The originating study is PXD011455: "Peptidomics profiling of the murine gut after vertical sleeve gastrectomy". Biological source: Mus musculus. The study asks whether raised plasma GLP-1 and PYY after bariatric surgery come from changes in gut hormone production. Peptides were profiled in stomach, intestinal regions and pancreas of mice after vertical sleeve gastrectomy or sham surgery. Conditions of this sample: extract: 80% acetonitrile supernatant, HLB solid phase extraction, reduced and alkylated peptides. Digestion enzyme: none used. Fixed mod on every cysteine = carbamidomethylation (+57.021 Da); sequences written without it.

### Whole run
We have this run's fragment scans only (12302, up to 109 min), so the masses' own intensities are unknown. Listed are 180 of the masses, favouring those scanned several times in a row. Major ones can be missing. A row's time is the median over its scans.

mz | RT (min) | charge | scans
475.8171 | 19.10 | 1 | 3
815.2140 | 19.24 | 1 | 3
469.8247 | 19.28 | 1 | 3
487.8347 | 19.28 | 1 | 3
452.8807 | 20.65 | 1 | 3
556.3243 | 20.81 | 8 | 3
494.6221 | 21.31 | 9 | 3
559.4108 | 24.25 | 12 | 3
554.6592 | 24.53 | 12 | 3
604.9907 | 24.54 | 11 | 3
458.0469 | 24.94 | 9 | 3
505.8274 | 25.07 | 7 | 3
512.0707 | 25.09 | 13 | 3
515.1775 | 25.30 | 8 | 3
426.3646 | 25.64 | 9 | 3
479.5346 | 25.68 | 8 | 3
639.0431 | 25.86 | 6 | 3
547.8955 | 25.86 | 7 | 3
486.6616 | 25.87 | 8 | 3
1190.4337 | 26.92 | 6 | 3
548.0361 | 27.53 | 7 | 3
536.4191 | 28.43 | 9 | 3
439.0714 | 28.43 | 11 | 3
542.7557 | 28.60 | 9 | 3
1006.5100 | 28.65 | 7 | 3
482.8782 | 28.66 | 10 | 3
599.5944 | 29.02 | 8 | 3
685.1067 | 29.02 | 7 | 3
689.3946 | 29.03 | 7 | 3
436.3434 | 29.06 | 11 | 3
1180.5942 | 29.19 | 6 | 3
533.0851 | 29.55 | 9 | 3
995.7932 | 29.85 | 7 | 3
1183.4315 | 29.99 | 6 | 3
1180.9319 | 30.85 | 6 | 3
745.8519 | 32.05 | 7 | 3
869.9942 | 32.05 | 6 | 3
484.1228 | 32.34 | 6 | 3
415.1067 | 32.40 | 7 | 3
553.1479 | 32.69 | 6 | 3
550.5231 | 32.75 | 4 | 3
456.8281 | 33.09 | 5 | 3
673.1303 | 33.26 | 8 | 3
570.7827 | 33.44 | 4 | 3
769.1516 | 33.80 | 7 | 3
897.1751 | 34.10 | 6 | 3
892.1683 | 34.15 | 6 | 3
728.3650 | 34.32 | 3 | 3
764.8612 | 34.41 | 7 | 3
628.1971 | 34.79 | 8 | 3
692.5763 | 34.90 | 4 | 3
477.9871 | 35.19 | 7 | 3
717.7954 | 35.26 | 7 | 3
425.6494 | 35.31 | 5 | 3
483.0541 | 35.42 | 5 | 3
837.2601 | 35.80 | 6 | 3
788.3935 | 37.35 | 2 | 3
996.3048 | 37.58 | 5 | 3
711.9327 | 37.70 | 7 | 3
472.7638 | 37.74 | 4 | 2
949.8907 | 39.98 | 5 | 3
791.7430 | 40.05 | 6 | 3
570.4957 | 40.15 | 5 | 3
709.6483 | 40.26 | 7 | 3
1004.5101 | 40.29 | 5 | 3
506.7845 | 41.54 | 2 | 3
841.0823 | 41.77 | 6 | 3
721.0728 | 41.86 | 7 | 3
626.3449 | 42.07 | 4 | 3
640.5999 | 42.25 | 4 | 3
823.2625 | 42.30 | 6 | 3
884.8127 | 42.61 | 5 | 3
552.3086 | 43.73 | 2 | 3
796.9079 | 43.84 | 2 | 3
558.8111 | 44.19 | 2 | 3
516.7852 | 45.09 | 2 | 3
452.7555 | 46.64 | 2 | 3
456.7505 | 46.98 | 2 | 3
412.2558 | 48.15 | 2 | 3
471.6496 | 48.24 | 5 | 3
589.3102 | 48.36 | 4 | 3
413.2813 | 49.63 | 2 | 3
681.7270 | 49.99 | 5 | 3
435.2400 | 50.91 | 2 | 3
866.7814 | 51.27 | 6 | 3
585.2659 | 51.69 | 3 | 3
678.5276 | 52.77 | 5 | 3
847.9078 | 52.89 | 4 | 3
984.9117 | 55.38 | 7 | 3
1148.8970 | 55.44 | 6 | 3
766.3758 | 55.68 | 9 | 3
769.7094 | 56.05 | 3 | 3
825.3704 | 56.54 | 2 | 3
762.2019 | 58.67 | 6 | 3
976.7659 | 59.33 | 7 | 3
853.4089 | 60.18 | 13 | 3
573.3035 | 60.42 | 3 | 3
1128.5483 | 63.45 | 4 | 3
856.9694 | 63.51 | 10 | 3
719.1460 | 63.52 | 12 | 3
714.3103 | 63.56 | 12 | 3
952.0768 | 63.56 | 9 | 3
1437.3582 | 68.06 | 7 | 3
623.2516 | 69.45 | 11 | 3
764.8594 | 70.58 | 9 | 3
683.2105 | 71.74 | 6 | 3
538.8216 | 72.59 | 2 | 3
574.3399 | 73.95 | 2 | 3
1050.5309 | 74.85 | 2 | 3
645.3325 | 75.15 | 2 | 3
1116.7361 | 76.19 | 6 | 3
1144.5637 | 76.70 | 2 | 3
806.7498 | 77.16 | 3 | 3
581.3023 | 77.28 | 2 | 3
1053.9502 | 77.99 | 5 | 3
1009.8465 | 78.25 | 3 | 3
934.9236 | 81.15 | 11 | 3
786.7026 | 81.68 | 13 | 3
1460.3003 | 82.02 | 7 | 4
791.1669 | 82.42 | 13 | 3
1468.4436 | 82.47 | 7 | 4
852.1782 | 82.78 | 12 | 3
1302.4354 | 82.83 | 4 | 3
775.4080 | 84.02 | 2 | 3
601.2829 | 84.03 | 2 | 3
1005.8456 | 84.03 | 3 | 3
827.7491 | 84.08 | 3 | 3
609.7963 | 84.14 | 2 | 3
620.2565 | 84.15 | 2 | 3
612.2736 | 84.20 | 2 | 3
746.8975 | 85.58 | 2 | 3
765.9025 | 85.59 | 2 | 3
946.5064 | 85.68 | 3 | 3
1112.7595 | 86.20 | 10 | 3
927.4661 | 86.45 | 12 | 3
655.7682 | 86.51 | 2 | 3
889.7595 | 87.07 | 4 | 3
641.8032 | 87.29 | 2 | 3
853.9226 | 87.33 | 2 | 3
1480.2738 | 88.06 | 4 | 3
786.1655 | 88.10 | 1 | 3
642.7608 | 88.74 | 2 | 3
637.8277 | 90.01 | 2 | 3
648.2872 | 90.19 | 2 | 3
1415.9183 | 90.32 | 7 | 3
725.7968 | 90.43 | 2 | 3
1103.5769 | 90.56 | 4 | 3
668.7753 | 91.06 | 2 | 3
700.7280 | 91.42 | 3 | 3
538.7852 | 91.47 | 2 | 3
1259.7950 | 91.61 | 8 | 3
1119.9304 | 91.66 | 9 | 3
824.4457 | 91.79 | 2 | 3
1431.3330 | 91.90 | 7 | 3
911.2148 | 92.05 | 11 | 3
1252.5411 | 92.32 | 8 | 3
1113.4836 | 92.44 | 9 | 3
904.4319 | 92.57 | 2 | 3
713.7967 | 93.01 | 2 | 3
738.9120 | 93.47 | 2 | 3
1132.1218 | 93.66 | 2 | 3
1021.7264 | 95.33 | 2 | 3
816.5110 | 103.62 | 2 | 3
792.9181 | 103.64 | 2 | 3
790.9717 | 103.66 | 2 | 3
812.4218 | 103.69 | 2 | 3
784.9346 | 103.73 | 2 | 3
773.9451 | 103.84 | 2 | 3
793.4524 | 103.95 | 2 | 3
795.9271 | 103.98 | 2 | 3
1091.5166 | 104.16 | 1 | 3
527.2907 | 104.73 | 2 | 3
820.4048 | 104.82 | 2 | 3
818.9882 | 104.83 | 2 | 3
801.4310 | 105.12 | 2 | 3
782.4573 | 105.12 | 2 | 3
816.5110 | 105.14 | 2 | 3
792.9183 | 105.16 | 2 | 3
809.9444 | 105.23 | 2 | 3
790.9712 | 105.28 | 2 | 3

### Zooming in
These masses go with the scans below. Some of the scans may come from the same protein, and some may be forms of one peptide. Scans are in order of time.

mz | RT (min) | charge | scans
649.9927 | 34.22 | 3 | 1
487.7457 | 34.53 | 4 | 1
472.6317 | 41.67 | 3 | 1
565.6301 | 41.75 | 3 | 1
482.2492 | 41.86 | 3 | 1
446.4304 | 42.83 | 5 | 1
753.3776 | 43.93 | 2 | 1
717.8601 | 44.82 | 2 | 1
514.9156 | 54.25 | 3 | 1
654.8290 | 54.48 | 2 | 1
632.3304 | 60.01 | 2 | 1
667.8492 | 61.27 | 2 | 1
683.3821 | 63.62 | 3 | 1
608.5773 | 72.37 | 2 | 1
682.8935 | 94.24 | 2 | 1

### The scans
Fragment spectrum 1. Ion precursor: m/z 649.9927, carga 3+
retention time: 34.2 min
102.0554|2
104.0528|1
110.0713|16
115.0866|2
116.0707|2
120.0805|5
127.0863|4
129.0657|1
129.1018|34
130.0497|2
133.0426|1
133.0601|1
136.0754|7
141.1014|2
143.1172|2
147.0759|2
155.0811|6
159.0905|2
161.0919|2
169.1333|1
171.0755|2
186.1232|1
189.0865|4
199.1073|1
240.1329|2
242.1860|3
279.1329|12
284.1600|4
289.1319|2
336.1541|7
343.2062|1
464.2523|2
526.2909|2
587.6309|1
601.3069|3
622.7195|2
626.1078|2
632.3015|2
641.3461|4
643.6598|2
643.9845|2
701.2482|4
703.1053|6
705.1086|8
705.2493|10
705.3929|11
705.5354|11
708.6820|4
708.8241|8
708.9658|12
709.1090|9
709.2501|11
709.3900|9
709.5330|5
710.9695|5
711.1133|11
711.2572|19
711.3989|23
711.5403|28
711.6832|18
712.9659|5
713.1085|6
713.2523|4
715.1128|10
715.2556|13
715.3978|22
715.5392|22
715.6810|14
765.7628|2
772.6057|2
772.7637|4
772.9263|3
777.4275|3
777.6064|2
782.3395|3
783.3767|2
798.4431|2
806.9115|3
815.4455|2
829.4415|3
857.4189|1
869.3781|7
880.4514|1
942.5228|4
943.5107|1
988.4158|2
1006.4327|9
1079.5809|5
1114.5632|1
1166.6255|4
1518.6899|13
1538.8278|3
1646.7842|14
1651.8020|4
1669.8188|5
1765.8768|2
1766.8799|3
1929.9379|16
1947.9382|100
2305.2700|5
Ion assignments:
279.1329 → y2 +PY
336.1541 → y3 +G
464.2523 → y4 +K
782.3395 → y7 +ASC
869.3781 → y8 +S
1006.4327 → y9 +H
1518.6899 → y14
1646.7842 → y15 +K
880.4514 → y16 2+ +L
189.0865 → b2 +ST
715.3978 → b7
829.4415 → b8 +N
942.5228 → b9 +I
1079.5809 → b10 +H
1166.6255 → b11 +S
806.9115 → b15 2+
1669.8188 → b16 +G
1766.8799 → b17 +P
988.4158 → y9-H2O
171.0755 → b2-H2O
284.1600 → b3-H2O
1651.8020 → b16-H2O
161.0919 → a2
643.9845 → parent-H2O 3+
110.0713 → imm(H)
133.0426 → imm(C(cam))
136.0754 → imm(Y)
Peptide matches: {"STLKGDLNIHSASCKGPY": "almost certain, 99%"}
From: Chitinase-like protein 3 (Chil3, O35744)

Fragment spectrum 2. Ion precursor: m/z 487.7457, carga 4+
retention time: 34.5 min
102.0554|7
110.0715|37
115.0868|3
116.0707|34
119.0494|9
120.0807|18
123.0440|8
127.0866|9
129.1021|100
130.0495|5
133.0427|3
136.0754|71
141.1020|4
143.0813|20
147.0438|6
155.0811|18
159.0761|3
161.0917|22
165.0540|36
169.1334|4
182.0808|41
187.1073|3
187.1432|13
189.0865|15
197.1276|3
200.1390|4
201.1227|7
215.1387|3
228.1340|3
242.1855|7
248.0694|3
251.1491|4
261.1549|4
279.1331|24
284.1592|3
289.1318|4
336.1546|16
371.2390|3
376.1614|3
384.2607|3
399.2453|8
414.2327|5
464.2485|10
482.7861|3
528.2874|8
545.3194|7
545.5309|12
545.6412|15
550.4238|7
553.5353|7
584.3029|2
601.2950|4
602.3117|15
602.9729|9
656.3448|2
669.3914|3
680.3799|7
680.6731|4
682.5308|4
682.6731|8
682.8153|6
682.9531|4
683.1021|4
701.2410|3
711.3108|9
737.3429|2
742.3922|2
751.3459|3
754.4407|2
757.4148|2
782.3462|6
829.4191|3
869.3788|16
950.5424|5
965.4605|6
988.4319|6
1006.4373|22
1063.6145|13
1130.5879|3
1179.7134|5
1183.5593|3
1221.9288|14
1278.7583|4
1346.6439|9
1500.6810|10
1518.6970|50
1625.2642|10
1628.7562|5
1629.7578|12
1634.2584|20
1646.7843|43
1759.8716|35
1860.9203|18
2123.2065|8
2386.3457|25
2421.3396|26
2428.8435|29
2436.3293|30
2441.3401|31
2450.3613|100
Same neutral mass as scan 1, in a different charge state and at about the same time. The peaks in common include that scan's y2, y3, y4, y7, y8, y9, y14 and y15.
Ion assignments:
182.0808 → y1 +Y
279.1331 → y2 +P
336.1546 → y3 +G
464.2485 → y4 +K
711.3108 → y6 +SC
782.3462 → y7 +A
869.3788 → y8 +S
1006.4373 → y9 +H
1346.6439 → y12 +LNI
1518.6970 → y14 +GD
1646.7843 → y15 +K
1759.8716 → y16 +L
1860.9203 → y17 +T
189.0865 → b2 +ST
602.3117 → b6
988.4319 → y9-H2O
1500.6810 → y14-H2O
1629.7578 → y15-NH3
284.1592 → b3-H2O
584.3029 → b6-H2O
161.0917 → a2
376.1614 → SCK internal
414.2327 → LKGD internal
110.0715 → imm(H)
133.0427 → imm(C(cam))
136.0754 → imm(Y)
Peptide matches: {"STLKGDLNIHSASCKGPY": "almost certain, 99%"}
From: Chitinase-like protein 3 (Chil3, O35744)

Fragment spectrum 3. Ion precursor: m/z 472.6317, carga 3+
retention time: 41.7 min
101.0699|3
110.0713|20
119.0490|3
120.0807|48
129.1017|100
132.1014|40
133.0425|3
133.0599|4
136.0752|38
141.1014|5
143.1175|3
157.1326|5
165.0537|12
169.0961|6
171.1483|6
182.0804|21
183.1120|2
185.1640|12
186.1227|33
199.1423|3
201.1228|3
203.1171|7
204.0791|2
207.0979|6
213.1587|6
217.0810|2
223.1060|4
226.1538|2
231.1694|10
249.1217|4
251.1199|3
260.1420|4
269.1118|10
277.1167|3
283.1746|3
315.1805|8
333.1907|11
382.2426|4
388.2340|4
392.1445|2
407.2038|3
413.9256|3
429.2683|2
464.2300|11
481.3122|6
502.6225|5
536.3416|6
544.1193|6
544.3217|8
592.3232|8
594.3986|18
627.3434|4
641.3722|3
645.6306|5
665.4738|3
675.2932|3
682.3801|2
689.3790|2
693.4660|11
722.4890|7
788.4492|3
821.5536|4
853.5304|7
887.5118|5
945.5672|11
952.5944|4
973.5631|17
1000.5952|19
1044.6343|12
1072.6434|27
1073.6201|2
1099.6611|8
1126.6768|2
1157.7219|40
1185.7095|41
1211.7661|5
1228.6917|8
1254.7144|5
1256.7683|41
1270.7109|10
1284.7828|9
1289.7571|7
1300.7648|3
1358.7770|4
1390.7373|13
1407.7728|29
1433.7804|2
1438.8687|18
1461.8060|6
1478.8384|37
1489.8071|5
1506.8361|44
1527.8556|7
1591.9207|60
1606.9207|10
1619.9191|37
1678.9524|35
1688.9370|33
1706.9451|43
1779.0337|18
Ion assignments:
132.1014 → y1 +L
231.1694 → y2 +V
186.1227 → b2 +GK
333.1907 → b3 +F
464.2300 → b4 +M
592.3232 → b5 +K
689.3790 → b6 +P
973.5631 → b9 +GKV
1185.7095 → b11 +VL
1284.7828 → b12 +V
213.1587 → y2-H2O
169.0961 → b2-NH3
315.1805 → b3-H2O
945.5672 → a9
1157.7219 → a11
283.1746 → KPG internal
382.2426 → PGKV internal
481.3122 → PGKVV internal
594.3986 → PGKVVL internal
120.0807 → imm(F)
Peptide matches: {"GKFMKPGKVVLVL": "almost certain, 99%"}
From: Large ribosomal subunit protein eL27 (Rpl27, P61358)

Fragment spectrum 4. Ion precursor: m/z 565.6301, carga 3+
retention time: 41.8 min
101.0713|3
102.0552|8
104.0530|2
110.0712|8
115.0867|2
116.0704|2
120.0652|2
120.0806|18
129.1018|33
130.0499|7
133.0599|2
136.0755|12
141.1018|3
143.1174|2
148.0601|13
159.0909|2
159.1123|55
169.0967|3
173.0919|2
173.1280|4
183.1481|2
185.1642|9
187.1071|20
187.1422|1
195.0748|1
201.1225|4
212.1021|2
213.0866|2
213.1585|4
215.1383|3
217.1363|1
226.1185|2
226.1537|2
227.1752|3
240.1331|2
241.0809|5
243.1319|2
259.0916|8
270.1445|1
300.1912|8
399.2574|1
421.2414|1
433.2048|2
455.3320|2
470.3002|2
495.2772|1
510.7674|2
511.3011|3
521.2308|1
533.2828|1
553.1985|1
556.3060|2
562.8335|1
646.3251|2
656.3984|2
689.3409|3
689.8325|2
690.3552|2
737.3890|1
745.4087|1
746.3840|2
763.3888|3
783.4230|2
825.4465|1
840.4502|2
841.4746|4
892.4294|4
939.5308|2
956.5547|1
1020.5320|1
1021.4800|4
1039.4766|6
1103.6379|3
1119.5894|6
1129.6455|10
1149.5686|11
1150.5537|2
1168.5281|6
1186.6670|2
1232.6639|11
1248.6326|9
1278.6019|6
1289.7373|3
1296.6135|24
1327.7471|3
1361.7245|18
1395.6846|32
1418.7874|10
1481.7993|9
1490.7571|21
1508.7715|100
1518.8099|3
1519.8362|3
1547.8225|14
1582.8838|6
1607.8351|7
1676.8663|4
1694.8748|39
Ion assignments:
148.0601 → y1 +E
1039.4766 → y8
1168.5281 → y9 +E
1296.6135 → y10 +K
1395.6846 → y11 +V
1508.7715 → y12 +L
1607.8351 → y13 +V
187.1071 → b2 +SV
300.1912 → b3 +L
399.2574 → b4 +V
656.3984 → b6 +KE
1289.7373 → b11
1418.7874 → b12 +E
1547.8225 → b13 +E
130.0499 → y1-H2O
259.0916 → y2-H2O
1021.4800 → y8-H2O
1278.6019 → y10-H2O
689.3409 → y11-H2O 2+
689.8325 → y11-NH3 2+
1490.7571 → y12-H2O
746.3840 → y12-NH3 2+
169.0967 → b2-H2O
562.8335 → b10-H2O 2+
159.1123 → a2
1694.8748 → parent
185.1642 → VL-CO internal
213.1585 → VL internal
102.0552 → imm(E)
104.0530 → imm(M)
120.0806 → imm(F)
Peptide matches: {"SVLVKEMRKAFEEE": "almost certain, 99%"}
From: Chitinase-like protein 3 (Chil3, O35744)

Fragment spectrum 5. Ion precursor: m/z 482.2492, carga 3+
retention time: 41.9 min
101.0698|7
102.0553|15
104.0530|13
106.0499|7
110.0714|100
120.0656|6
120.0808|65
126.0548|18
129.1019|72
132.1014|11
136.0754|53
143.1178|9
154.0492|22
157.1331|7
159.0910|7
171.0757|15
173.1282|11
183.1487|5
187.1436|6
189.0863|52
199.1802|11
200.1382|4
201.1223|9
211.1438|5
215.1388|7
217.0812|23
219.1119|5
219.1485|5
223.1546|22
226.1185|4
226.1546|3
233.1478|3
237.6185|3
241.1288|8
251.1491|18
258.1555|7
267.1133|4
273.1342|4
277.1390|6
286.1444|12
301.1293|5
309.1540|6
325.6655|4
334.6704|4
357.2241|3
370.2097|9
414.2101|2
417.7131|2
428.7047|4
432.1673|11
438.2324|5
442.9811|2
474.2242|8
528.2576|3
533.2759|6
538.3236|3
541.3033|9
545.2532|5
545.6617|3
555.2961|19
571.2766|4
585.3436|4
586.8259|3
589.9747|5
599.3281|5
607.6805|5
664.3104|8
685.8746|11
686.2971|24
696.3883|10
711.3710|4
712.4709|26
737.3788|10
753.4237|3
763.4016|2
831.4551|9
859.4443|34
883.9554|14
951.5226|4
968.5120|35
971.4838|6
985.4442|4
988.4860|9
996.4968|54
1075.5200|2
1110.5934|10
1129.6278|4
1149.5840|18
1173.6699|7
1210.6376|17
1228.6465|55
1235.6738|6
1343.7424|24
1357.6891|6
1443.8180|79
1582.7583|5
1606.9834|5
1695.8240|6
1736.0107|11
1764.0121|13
Ion assignments:
120.0656 → y1 +T
233.1478 → y2 +L
370.2097 → y3 +H
533.2759 → y4 +Y
664.3104 → y5 +M
1228.6465 → y10
1357.6891 → y11 +E
217.0812 → b2 +SE
474.2242 → b4 +TR
237.6185 → b4 2+
571.2766 → b5 +P
286.1444 → b5 2+
334.6704 → b6 2+ +P
1075.5200 → b9 +LMY
102.0553 → y1-H2O
215.1388 → y2-H2O
555.2961 → y9-H2O 2+
1210.6376 → y10-H2O
277.1390 → b5-H2O 2+
325.6655 → b6-H2O 2+
763.4016 → b7-H2O
189.0863 → a2
414.2101 → YHL internal
432.1673 → MYH internal
545.2532 → LMYH internal
104.0530 → imm(M)
110.0714 → imm(H)
136.0754 → imm(Y)
Peptide matches: {"SETRPPLMYHLT": "almost certain, 99%"}
From: IgG receptor FcRn large subunit p51 (Fcgrt, Q61559)

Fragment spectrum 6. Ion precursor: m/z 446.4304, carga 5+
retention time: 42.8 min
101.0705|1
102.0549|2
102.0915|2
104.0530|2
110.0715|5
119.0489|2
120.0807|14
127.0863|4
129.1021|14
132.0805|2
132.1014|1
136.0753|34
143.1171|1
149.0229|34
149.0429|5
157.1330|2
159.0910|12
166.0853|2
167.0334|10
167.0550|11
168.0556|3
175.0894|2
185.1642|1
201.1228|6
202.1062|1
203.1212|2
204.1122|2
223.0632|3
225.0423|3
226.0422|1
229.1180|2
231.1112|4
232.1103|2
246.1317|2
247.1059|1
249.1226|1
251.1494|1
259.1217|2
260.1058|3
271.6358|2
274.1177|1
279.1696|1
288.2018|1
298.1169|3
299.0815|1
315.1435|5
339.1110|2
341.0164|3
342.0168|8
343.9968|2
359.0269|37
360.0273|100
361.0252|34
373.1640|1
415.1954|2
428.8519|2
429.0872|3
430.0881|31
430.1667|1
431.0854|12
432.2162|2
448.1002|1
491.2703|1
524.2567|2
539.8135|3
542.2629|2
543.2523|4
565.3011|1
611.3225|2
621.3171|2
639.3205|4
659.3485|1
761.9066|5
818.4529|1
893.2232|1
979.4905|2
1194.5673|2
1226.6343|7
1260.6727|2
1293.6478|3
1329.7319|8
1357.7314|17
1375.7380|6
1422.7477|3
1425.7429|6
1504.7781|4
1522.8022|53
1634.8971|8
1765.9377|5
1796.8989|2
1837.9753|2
Ion assignments:
166.0853 → y1 +F
279.1696 → y2 +L
659.3485 → y5 +DKH
1425.7429 → y13
1522.8022 → y14 +P
761.9066 → y14 2+
229.1180 → b2 +LD
415.1954 → b3 +W
543.2523 → b4 +Q
1504.7781 → y14-H2O
1796.8989 → y16-NH3
201.1228 → a2
430.1667 → DWQ internal
542.2629 → PGSRGS internal
101.0705 → imm(Q)
110.0715 → imm(H)
120.0807 → imm(F)
136.0753 → imm(Y)
159.0910 → imm(W)
Peptide matches: {"LDWQYPGSRGSPPKDKHLF": "almost certain, 99%"}
From: Chitinase-like protein 3 (Chil3, O35744) (or a close relative)

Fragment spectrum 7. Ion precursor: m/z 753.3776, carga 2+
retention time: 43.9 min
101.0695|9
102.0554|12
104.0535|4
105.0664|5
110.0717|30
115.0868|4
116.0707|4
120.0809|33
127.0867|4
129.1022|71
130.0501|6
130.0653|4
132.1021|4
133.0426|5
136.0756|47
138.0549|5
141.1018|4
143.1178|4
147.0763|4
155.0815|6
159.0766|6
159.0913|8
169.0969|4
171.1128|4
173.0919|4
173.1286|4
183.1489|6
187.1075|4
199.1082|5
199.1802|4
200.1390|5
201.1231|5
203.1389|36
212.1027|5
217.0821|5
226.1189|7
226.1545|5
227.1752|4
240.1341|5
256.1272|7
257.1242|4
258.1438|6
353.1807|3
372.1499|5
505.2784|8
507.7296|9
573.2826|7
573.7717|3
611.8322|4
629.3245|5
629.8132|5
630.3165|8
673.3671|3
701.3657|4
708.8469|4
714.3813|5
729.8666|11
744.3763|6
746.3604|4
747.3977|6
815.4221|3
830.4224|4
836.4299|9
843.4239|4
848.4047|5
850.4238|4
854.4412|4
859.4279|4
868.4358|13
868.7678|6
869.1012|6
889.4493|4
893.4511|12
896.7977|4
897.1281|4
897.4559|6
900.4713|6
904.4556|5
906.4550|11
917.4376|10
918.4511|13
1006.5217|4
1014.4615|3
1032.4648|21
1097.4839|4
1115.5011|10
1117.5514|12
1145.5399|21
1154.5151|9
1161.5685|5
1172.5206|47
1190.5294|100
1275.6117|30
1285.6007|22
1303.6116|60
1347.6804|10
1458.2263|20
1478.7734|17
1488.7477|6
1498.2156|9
Ion assignments:
203.1389 → y2 +LA
1347.6804 → y13
159.0766 → b2 +TG
256.1272 → b3 +P
353.1807 → b4 +P
701.3657 → b7 +GKY
917.4376 → b9 +TD
1190.5294 → b12 +ESG
1303.6116 → b13 +L
708.8469 → b14 2+ +L
1115.5011 → b11-H2O
1172.5206 → b12-H2O
1285.6007 → b13-H2O
673.3671 → a7
1275.6117 → a13
744.3763 → parent-H2O 2+
240.1341 → SGL-H2O internal
258.1438 → SGL internal
102.0554 → imm(E)
136.0756 → imm(Y)
Peptide matches: {"TGPPGKYTDESGLLA": "almost certain, 99%"}
From: Chitinase-like protein 3 (Chil3, O35744)

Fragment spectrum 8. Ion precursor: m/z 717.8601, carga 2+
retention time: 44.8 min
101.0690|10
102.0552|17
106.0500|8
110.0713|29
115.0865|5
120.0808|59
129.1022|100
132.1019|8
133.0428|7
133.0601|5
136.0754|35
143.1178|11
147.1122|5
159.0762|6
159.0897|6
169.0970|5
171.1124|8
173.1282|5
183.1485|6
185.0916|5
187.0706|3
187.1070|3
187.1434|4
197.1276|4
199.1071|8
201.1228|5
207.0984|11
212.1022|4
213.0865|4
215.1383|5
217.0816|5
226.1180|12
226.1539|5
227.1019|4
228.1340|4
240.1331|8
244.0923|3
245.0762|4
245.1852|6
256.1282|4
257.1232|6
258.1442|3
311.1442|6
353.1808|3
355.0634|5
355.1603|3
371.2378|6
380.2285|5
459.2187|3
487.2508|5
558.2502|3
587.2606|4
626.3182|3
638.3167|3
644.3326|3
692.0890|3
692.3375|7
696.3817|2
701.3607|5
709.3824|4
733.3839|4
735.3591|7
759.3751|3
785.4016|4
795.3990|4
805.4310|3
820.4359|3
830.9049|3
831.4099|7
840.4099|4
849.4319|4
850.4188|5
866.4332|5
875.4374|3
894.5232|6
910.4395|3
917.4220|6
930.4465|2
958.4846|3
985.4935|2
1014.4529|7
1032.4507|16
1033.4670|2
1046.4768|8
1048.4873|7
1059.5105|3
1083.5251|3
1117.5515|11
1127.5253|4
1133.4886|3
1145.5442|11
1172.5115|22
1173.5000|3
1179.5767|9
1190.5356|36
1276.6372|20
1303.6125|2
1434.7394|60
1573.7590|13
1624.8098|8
Relative to scan 7, this peptide measures about 71.04 Da lighter. The peaks in common include that scan's b2, b3, b4, b7, b12 and b13. Shifted by that mass: that scan's y2 to 132.1019 (y1 here), y13 to 1276.6372 (y12 here).
Ion assignments:
132.1019 → y1 +L
245.1852 → y2 +L
1179.5767 → y11
1276.6372 → y12 +P
159.0762 → b2 +TG
256.1282 → b3 +P
353.1808 → b4 +P
701.3607 → b7 +GKY
459.2187 → b9 2+ +TD
1046.4768 → b10 +E
1190.5356 → b12 +SG
1303.6125 → b13 +L
558.2502 → b11-H2O 2+
1172.5115 → b12-H2O
1173.5000 → b12-NH3
587.2606 → b12-NH3 2+
228.1340 → a3
240.1331 → SGL-H2O internal
258.1442 → SGL internal
380.2285 → PPGK internal
102.0552 → imm(E)
136.0754 → imm(Y)
Peptide matches: {"TGPPGKYTDESGLL": "almost certain, 99%"}
From: Chitinase-like protein 3 (Chil3, O35744)

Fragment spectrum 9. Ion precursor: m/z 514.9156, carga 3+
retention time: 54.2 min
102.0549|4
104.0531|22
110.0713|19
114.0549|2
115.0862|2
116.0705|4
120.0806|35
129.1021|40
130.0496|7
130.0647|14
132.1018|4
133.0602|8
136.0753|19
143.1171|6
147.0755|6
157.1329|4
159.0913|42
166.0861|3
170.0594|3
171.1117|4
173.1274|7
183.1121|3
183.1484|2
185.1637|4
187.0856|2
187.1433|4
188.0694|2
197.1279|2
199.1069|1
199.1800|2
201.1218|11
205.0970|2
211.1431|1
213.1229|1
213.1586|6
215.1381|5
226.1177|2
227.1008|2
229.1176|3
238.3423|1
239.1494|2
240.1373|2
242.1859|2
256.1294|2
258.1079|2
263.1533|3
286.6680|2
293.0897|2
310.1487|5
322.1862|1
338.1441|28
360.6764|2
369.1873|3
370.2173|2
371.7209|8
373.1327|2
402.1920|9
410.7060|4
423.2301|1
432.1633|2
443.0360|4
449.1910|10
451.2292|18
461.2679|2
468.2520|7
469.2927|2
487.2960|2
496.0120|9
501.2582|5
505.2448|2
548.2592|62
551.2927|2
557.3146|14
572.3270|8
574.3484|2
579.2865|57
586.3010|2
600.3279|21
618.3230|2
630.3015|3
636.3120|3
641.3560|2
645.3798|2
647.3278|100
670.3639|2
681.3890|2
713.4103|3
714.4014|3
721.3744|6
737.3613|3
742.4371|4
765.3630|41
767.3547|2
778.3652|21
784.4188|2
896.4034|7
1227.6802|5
Ion assignments:
293.0897 → y2 +NC
449.1910 → y3 +R
548.2592 → y4 +V
647.3278 → y5 +V
778.3652 → y6 +M
130.0496 → b1 +(ac)-S
338.1441 → b3 +AH
451.2292 → b4 +L
226.1177 → b4 2+
579.2865 → b5 +Q
765.3630 → b6 +W
896.4034 → b7 +M
432.1633 → y3-NH3
630.3015 → y5-NH3
102.0549 → a1
310.1487 → a3
423.2301 → a4
551.2927 → a5
322.1862 → AHL internal
370.2173 → VRN internal
104.0531 → imm(M)
110.0713 → imm(H)
159.0913 → imm(W)
Peptide matches: {"(ac)-SAHLQWMVVRNC": "almost certain, 99%"}
From: Large ribosomal subunit protein eL28 (Rpl28, P41105)
Likely co-fragmented peptide: VRMNVLADALKSIN (3+, m/z 515.29): y1 133.0602, y4 461.2679, b4 501.2582, b5 600.3279, b6 713.4103

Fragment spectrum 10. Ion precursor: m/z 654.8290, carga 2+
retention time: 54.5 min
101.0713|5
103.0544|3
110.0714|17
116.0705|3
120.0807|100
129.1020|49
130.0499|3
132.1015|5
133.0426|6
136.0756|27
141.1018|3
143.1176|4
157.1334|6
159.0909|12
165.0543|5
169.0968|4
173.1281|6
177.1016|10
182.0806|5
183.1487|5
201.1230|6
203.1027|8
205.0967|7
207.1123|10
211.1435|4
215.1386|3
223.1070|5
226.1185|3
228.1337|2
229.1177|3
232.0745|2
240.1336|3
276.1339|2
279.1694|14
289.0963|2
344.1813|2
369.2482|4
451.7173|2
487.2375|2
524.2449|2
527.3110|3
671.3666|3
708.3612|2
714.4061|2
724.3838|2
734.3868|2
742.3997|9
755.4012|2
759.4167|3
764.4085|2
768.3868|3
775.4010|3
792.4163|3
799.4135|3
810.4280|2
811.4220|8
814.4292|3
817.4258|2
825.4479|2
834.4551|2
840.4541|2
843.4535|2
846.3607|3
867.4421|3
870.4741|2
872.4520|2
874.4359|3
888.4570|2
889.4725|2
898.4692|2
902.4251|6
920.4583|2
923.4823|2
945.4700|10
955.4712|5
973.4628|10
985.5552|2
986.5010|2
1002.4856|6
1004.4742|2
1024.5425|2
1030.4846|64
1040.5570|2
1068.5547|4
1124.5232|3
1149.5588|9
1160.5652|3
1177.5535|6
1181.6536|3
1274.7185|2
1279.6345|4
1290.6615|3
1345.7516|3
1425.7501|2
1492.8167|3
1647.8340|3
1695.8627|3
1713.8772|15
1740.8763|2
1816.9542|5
Ion assignments:
132.1015 → y1 +L
279.1694 → y2 +F
1124.5232 → y10
527.3110 → b4
671.3666 → b6 +GS
742.3997 → b7 +A
902.4251 → b8 +C
451.7173 → b8 2+
973.4628 → b9 +A
487.2375 → b9 2+
1030.4846 → b10 +G
1177.5535 → b11 +F
724.3838 → b7-H2O
157.1334 → a2
714.4061 → a7
874.4359 → a8
945.4700 → a9
1002.4856 → a10
1149.5588 → a11
177.1016 → GF-CO internal
205.0967 → GF internal
232.0745 → AC internal
276.1339 → AGF internal
289.0963 → CAG internal
120.0807 → imm(F)
133.0426 → imm(C(cam))
159.0909 → imm(W)
Peptide matches: {"ALWRGSACAGFL": "almost certain, 99%"}
From: ADP-dependent glucokinase (Adpgk, Q8VDL4)

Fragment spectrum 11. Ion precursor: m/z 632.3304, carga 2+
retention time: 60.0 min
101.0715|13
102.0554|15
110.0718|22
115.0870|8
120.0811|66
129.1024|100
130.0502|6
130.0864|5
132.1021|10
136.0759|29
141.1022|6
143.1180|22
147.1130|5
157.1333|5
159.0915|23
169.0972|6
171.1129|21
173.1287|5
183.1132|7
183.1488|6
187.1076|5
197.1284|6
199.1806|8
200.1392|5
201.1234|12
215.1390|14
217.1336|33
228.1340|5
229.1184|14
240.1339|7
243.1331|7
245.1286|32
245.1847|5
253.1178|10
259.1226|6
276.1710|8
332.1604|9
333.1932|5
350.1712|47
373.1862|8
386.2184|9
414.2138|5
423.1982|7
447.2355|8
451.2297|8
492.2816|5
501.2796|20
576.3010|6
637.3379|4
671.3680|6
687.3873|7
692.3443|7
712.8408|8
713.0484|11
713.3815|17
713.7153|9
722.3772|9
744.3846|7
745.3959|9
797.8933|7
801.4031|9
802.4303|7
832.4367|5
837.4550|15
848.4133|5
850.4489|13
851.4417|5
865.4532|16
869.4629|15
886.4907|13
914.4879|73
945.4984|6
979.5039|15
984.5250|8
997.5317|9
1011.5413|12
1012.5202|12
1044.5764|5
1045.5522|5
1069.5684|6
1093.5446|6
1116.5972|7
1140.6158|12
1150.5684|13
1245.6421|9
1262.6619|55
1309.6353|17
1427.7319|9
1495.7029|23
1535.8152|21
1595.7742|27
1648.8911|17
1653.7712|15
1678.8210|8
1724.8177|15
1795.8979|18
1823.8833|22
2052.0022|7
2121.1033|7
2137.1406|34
Ion assignments:
253.1178 → y2 +FS
350.1712 → y3 +P
850.4489 → y8
1093.5446 → y10 +GW
1150.5684 → y11 +G
171.1129 → b2 +IG
228.1340 → b3 +G
414.2138 → b4 +W
914.4879 → b9
1011.5413 → b10 +P
332.1604 → y3-H2O
832.4367 → y8-H2O
671.3680 → b6-H2O
143.1180 → a2
200.1392 → a3
386.2184 → a4
886.4907 → a9
333.1932 → KFG internal
373.1862 → FGPA internal
120.0811 → imm(F)
159.0915 → imm(W)
Peptide matches: {"IGGWKFGPAPFS": "almost certain, 99%"}
From: Chitinase-like protein 3 (Chil3, O35744) (or a close relative)

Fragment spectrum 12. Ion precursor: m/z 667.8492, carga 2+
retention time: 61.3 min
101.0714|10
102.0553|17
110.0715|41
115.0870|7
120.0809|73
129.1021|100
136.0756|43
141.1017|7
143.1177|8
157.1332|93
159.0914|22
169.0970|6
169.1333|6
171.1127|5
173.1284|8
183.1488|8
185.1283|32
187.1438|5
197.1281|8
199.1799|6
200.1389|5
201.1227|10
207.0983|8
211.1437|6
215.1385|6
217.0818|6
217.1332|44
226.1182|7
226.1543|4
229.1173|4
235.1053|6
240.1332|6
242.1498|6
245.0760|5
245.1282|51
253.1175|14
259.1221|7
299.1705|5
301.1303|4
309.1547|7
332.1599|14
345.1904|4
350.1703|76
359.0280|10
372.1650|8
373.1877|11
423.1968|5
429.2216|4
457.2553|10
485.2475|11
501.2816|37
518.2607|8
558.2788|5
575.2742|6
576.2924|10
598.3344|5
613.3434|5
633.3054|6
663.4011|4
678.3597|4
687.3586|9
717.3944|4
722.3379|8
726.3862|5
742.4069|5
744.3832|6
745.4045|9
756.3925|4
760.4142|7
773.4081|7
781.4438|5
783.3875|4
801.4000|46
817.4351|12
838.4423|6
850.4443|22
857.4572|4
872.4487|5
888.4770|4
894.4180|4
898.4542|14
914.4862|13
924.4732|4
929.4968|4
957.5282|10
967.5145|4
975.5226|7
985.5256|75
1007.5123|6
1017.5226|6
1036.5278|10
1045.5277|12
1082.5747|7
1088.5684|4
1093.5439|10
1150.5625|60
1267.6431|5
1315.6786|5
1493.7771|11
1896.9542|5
Compared with scan 11, the neutral mass is about 71.04 Da heavier. Shared peaks include that scan's y2, y3, y8, y10 and y11. Shifted by that mass: that scan's b2 to 242.1498 (b3 here), b3 to 299.1705 (b4 here), b4 to 485.2475 (b5 here), b9 to 985.5256 (b10 here), b10 to 1082.5747 (b11 here).
Ion assignments:
253.1175 → y2 +FS
350.1703 → y3 +P
518.2607 → y5 +PA
575.2742 → y6 +G
850.4443 → y8 +KF
1036.5278 → y9 +W
1093.5439 → y10 +G
1150.5625 → y11 +G
185.1283 → b2 +AI
242.1498 → b3 +G
299.1705 → b4 +G
485.2475 → b5 +W
613.3434 → b6 +K
760.4142 → b7 +F
817.4351 → b8 +G
914.4862 → b9 +P
985.5256 → b10 +A
1082.5747 → b11 +P
235.1053 → y2-H2O
332.1599 → y3-H2O
742.4069 → b7-H2O
967.5145 → b10-H2O
157.1332 → a2
457.2553 → a5
957.5282 → a10
141.1017 → PA-CO internal
143.1177 → IG-CO internal
169.0970 → PA internal
171.1127 → IG internal
217.1332 → PF-CO internal
226.1182 → GPA internal
245.1282 → PF internal
301.1303 → GGW internal
373.1877 → FGPA internal
429.2216 → GGWK internal
120.0809 → imm(F)
159.0914 → imm(W)
Peptide matches: {"AIGGWKFGPAPFS": "almost certain, 99%"}
From: Chitinase-like protein 3 (Chil3, O35744) (or a close relative)

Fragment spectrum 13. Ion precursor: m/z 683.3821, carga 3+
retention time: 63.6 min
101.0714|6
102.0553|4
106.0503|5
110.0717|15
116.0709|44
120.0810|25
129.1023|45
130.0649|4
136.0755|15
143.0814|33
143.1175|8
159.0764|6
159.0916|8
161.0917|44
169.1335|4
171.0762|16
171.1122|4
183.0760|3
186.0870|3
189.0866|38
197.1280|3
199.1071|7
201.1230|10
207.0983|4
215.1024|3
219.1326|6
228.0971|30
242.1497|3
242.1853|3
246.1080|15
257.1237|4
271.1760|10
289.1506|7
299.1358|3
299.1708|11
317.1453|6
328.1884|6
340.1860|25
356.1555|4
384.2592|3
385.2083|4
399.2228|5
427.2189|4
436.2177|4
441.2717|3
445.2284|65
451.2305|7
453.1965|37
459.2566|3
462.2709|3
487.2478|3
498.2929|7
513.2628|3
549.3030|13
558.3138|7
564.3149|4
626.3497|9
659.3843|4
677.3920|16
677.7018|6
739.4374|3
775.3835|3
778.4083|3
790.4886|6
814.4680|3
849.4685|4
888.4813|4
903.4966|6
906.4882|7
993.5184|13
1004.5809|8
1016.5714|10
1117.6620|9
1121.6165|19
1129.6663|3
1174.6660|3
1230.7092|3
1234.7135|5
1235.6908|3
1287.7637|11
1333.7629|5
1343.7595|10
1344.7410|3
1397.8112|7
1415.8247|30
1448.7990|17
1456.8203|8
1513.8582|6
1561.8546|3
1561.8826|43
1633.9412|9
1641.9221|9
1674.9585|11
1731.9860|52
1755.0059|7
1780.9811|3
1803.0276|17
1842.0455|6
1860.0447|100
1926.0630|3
Ion assignments:
106.0503 → y1 +S
219.1326 → y2 +L
445.2284 → y4 +PE
558.3138 → y5 +I
849.4685 → y7 +YK
906.4882 → y8 +G
993.5184 → y9 +S
1121.6165 → y10 +K
1234.7135 → y11 +I
1333.7629 → y12 +V
1448.7990 → y13 +D
1561.8826 → y14 +I
1674.9585 → y15 +I
1731.9860 → y16 +G
1803.0276 → y17 +A
1860.0447 → y18 +G
189.0866 → b2 +ST
246.1080 → b3 +G
317.1453 → b4 +A
487.2478 → b6 +GI
201.1230 → y2-H2O
427.2189 → y4-H2O
888.4813 → y8-H2O
1842.0455 → y18-H2O
171.0762 → b2-H2O
228.0971 → b3-H2O
299.1358 → b4-H2O
356.1555 → b5-H2O
1926.0630 → b19-NH3
161.0917 → a2
289.1506 → a4
459.2566 → a6
677.7018 → parent-NH3 3+
143.1175 → GI-CO internal
159.0764 → TG internal
171.1122 → GI internal
186.0870 → GAG internal
215.1024 → DV internal
242.1497 → AGI internal
242.1853 → IK internal
299.1708 → GAGI internal
328.1884 → IDV internal
340.1860 → IPE internal
399.2228 → GIID internal
436.2177 → KSGY internal
441.2717 → IIDV internal
462.2709 → GYKI internal
102.0553 → imm(E)
136.0755 → imm(Y)
Peptide matches: {"STGAGIIDVIKSGYKIPELS": "almost certain, 99%"}
From: Chitinase-like protein 3 (Chil3, O35744)

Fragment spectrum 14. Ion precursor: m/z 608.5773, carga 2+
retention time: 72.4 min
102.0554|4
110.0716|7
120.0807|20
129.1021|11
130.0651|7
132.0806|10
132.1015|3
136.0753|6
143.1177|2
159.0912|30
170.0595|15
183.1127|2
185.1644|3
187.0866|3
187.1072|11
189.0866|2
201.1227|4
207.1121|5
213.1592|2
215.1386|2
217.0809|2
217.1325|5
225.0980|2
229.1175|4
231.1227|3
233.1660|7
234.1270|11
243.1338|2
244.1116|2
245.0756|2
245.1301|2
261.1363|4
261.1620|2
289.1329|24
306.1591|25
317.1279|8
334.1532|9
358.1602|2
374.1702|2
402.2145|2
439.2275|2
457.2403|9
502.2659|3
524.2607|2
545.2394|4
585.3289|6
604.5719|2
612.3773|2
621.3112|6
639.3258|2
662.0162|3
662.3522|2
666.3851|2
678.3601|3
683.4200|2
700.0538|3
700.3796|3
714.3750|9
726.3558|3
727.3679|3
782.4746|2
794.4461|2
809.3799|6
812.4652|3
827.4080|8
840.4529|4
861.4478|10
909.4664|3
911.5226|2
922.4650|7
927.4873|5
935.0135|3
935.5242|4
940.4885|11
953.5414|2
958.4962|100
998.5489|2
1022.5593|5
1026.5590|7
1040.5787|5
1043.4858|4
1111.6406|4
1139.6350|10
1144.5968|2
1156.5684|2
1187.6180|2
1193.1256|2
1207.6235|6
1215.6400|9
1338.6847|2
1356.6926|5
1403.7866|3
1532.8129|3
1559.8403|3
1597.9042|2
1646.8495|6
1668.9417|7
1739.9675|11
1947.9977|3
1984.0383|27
Ion assignments: -
Peptide matches: unknown

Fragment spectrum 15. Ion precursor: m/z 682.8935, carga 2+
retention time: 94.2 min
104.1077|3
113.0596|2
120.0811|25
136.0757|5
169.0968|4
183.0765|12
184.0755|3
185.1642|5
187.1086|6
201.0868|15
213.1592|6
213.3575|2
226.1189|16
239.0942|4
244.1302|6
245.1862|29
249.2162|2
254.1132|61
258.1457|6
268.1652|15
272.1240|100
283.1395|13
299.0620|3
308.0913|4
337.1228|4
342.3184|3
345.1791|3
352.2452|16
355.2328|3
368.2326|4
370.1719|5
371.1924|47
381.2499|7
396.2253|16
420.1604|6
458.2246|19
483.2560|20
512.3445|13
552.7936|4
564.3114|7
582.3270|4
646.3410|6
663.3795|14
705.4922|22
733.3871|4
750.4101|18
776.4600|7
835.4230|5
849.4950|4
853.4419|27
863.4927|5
Ion assignments:
245.1862 → y2 +LL
512.3445 → y5 +PAV
201.0868 → b2 +(ac)-AS
272.1240 → b3 +A
371.1924 → b4 +V
458.2246 → b5 +S
853.4419 → b9
183.0765 → b2-H2O
254.1132 → b3-H2O
835.4230 → b9-H2O
244.1302 → a3
169.0968 → PA internal
185.1642 → VL-CO internal
187.1086 → VS internal
213.1592 → VL internal
258.1457 → SAV internal
268.1652 → PAV internal
283.1395 → PAN internal
345.1791 → SAVS internal
370.1719 → SPAN internal
381.2499 → LPAV internal
396.2253 → PANL internal
564.3114 → PANLPA internal
Peptide matches: {"(ac)-ASAVSPANLPAVLL": "highly likely, 90%"}
From: Host cell factor 1 (Hcfc1, Q61191)

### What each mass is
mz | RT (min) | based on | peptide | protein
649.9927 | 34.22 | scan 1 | STLKGDLNIHSASCKGPY | Chil3
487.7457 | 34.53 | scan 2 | STLKGDLNIHSASCKGPY | Chil3
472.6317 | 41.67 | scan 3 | GKFMKPGKVVLVL | Rpl27
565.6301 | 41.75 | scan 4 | SVLVKEMRKAFEEE | Chil3
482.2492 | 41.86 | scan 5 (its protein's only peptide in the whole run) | SETRPPLMYHLT | Fcgrt (rests on one peptide)
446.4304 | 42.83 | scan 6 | LDWQYPGSRGSPPKDKHLF | Chil3 (or a close relative)
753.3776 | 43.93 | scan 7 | TGPPGKYTDESGLLA | Chil3
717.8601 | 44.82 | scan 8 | TGPPGKYTDESGLL | Chil3
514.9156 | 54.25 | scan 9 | (ac)-SAHLQWMVVRNC | Rpl28
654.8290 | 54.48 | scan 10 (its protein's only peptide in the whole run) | ALWRGSACAGFL | Adpgk (rests on one peptide)
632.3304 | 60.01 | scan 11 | IGGWKFGPAPFS | Chil3 (or a close relative)
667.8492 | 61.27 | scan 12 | AIGGWKFGPAPFS | Chil3 (or a close relative)
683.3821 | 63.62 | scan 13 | STGAGIIDVIKSGYKIPELS | Chil3
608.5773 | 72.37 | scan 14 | not assigned | -
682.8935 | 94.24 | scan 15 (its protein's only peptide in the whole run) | (ac)-ASAVSPANLPAVLL | Hcfc1 (rests on one peptide)

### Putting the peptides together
- Scans 1, 2, 4, 6, 7, 8, 11, 12 and 13: 8 peptides of Chitinase-like protein 3 (Chil3, O35744). These scans cover residues 95-107, 137-169, 182-201, 288-302 and 381-398 of its 398 residues. 3 of the peptides could also come from a close relative.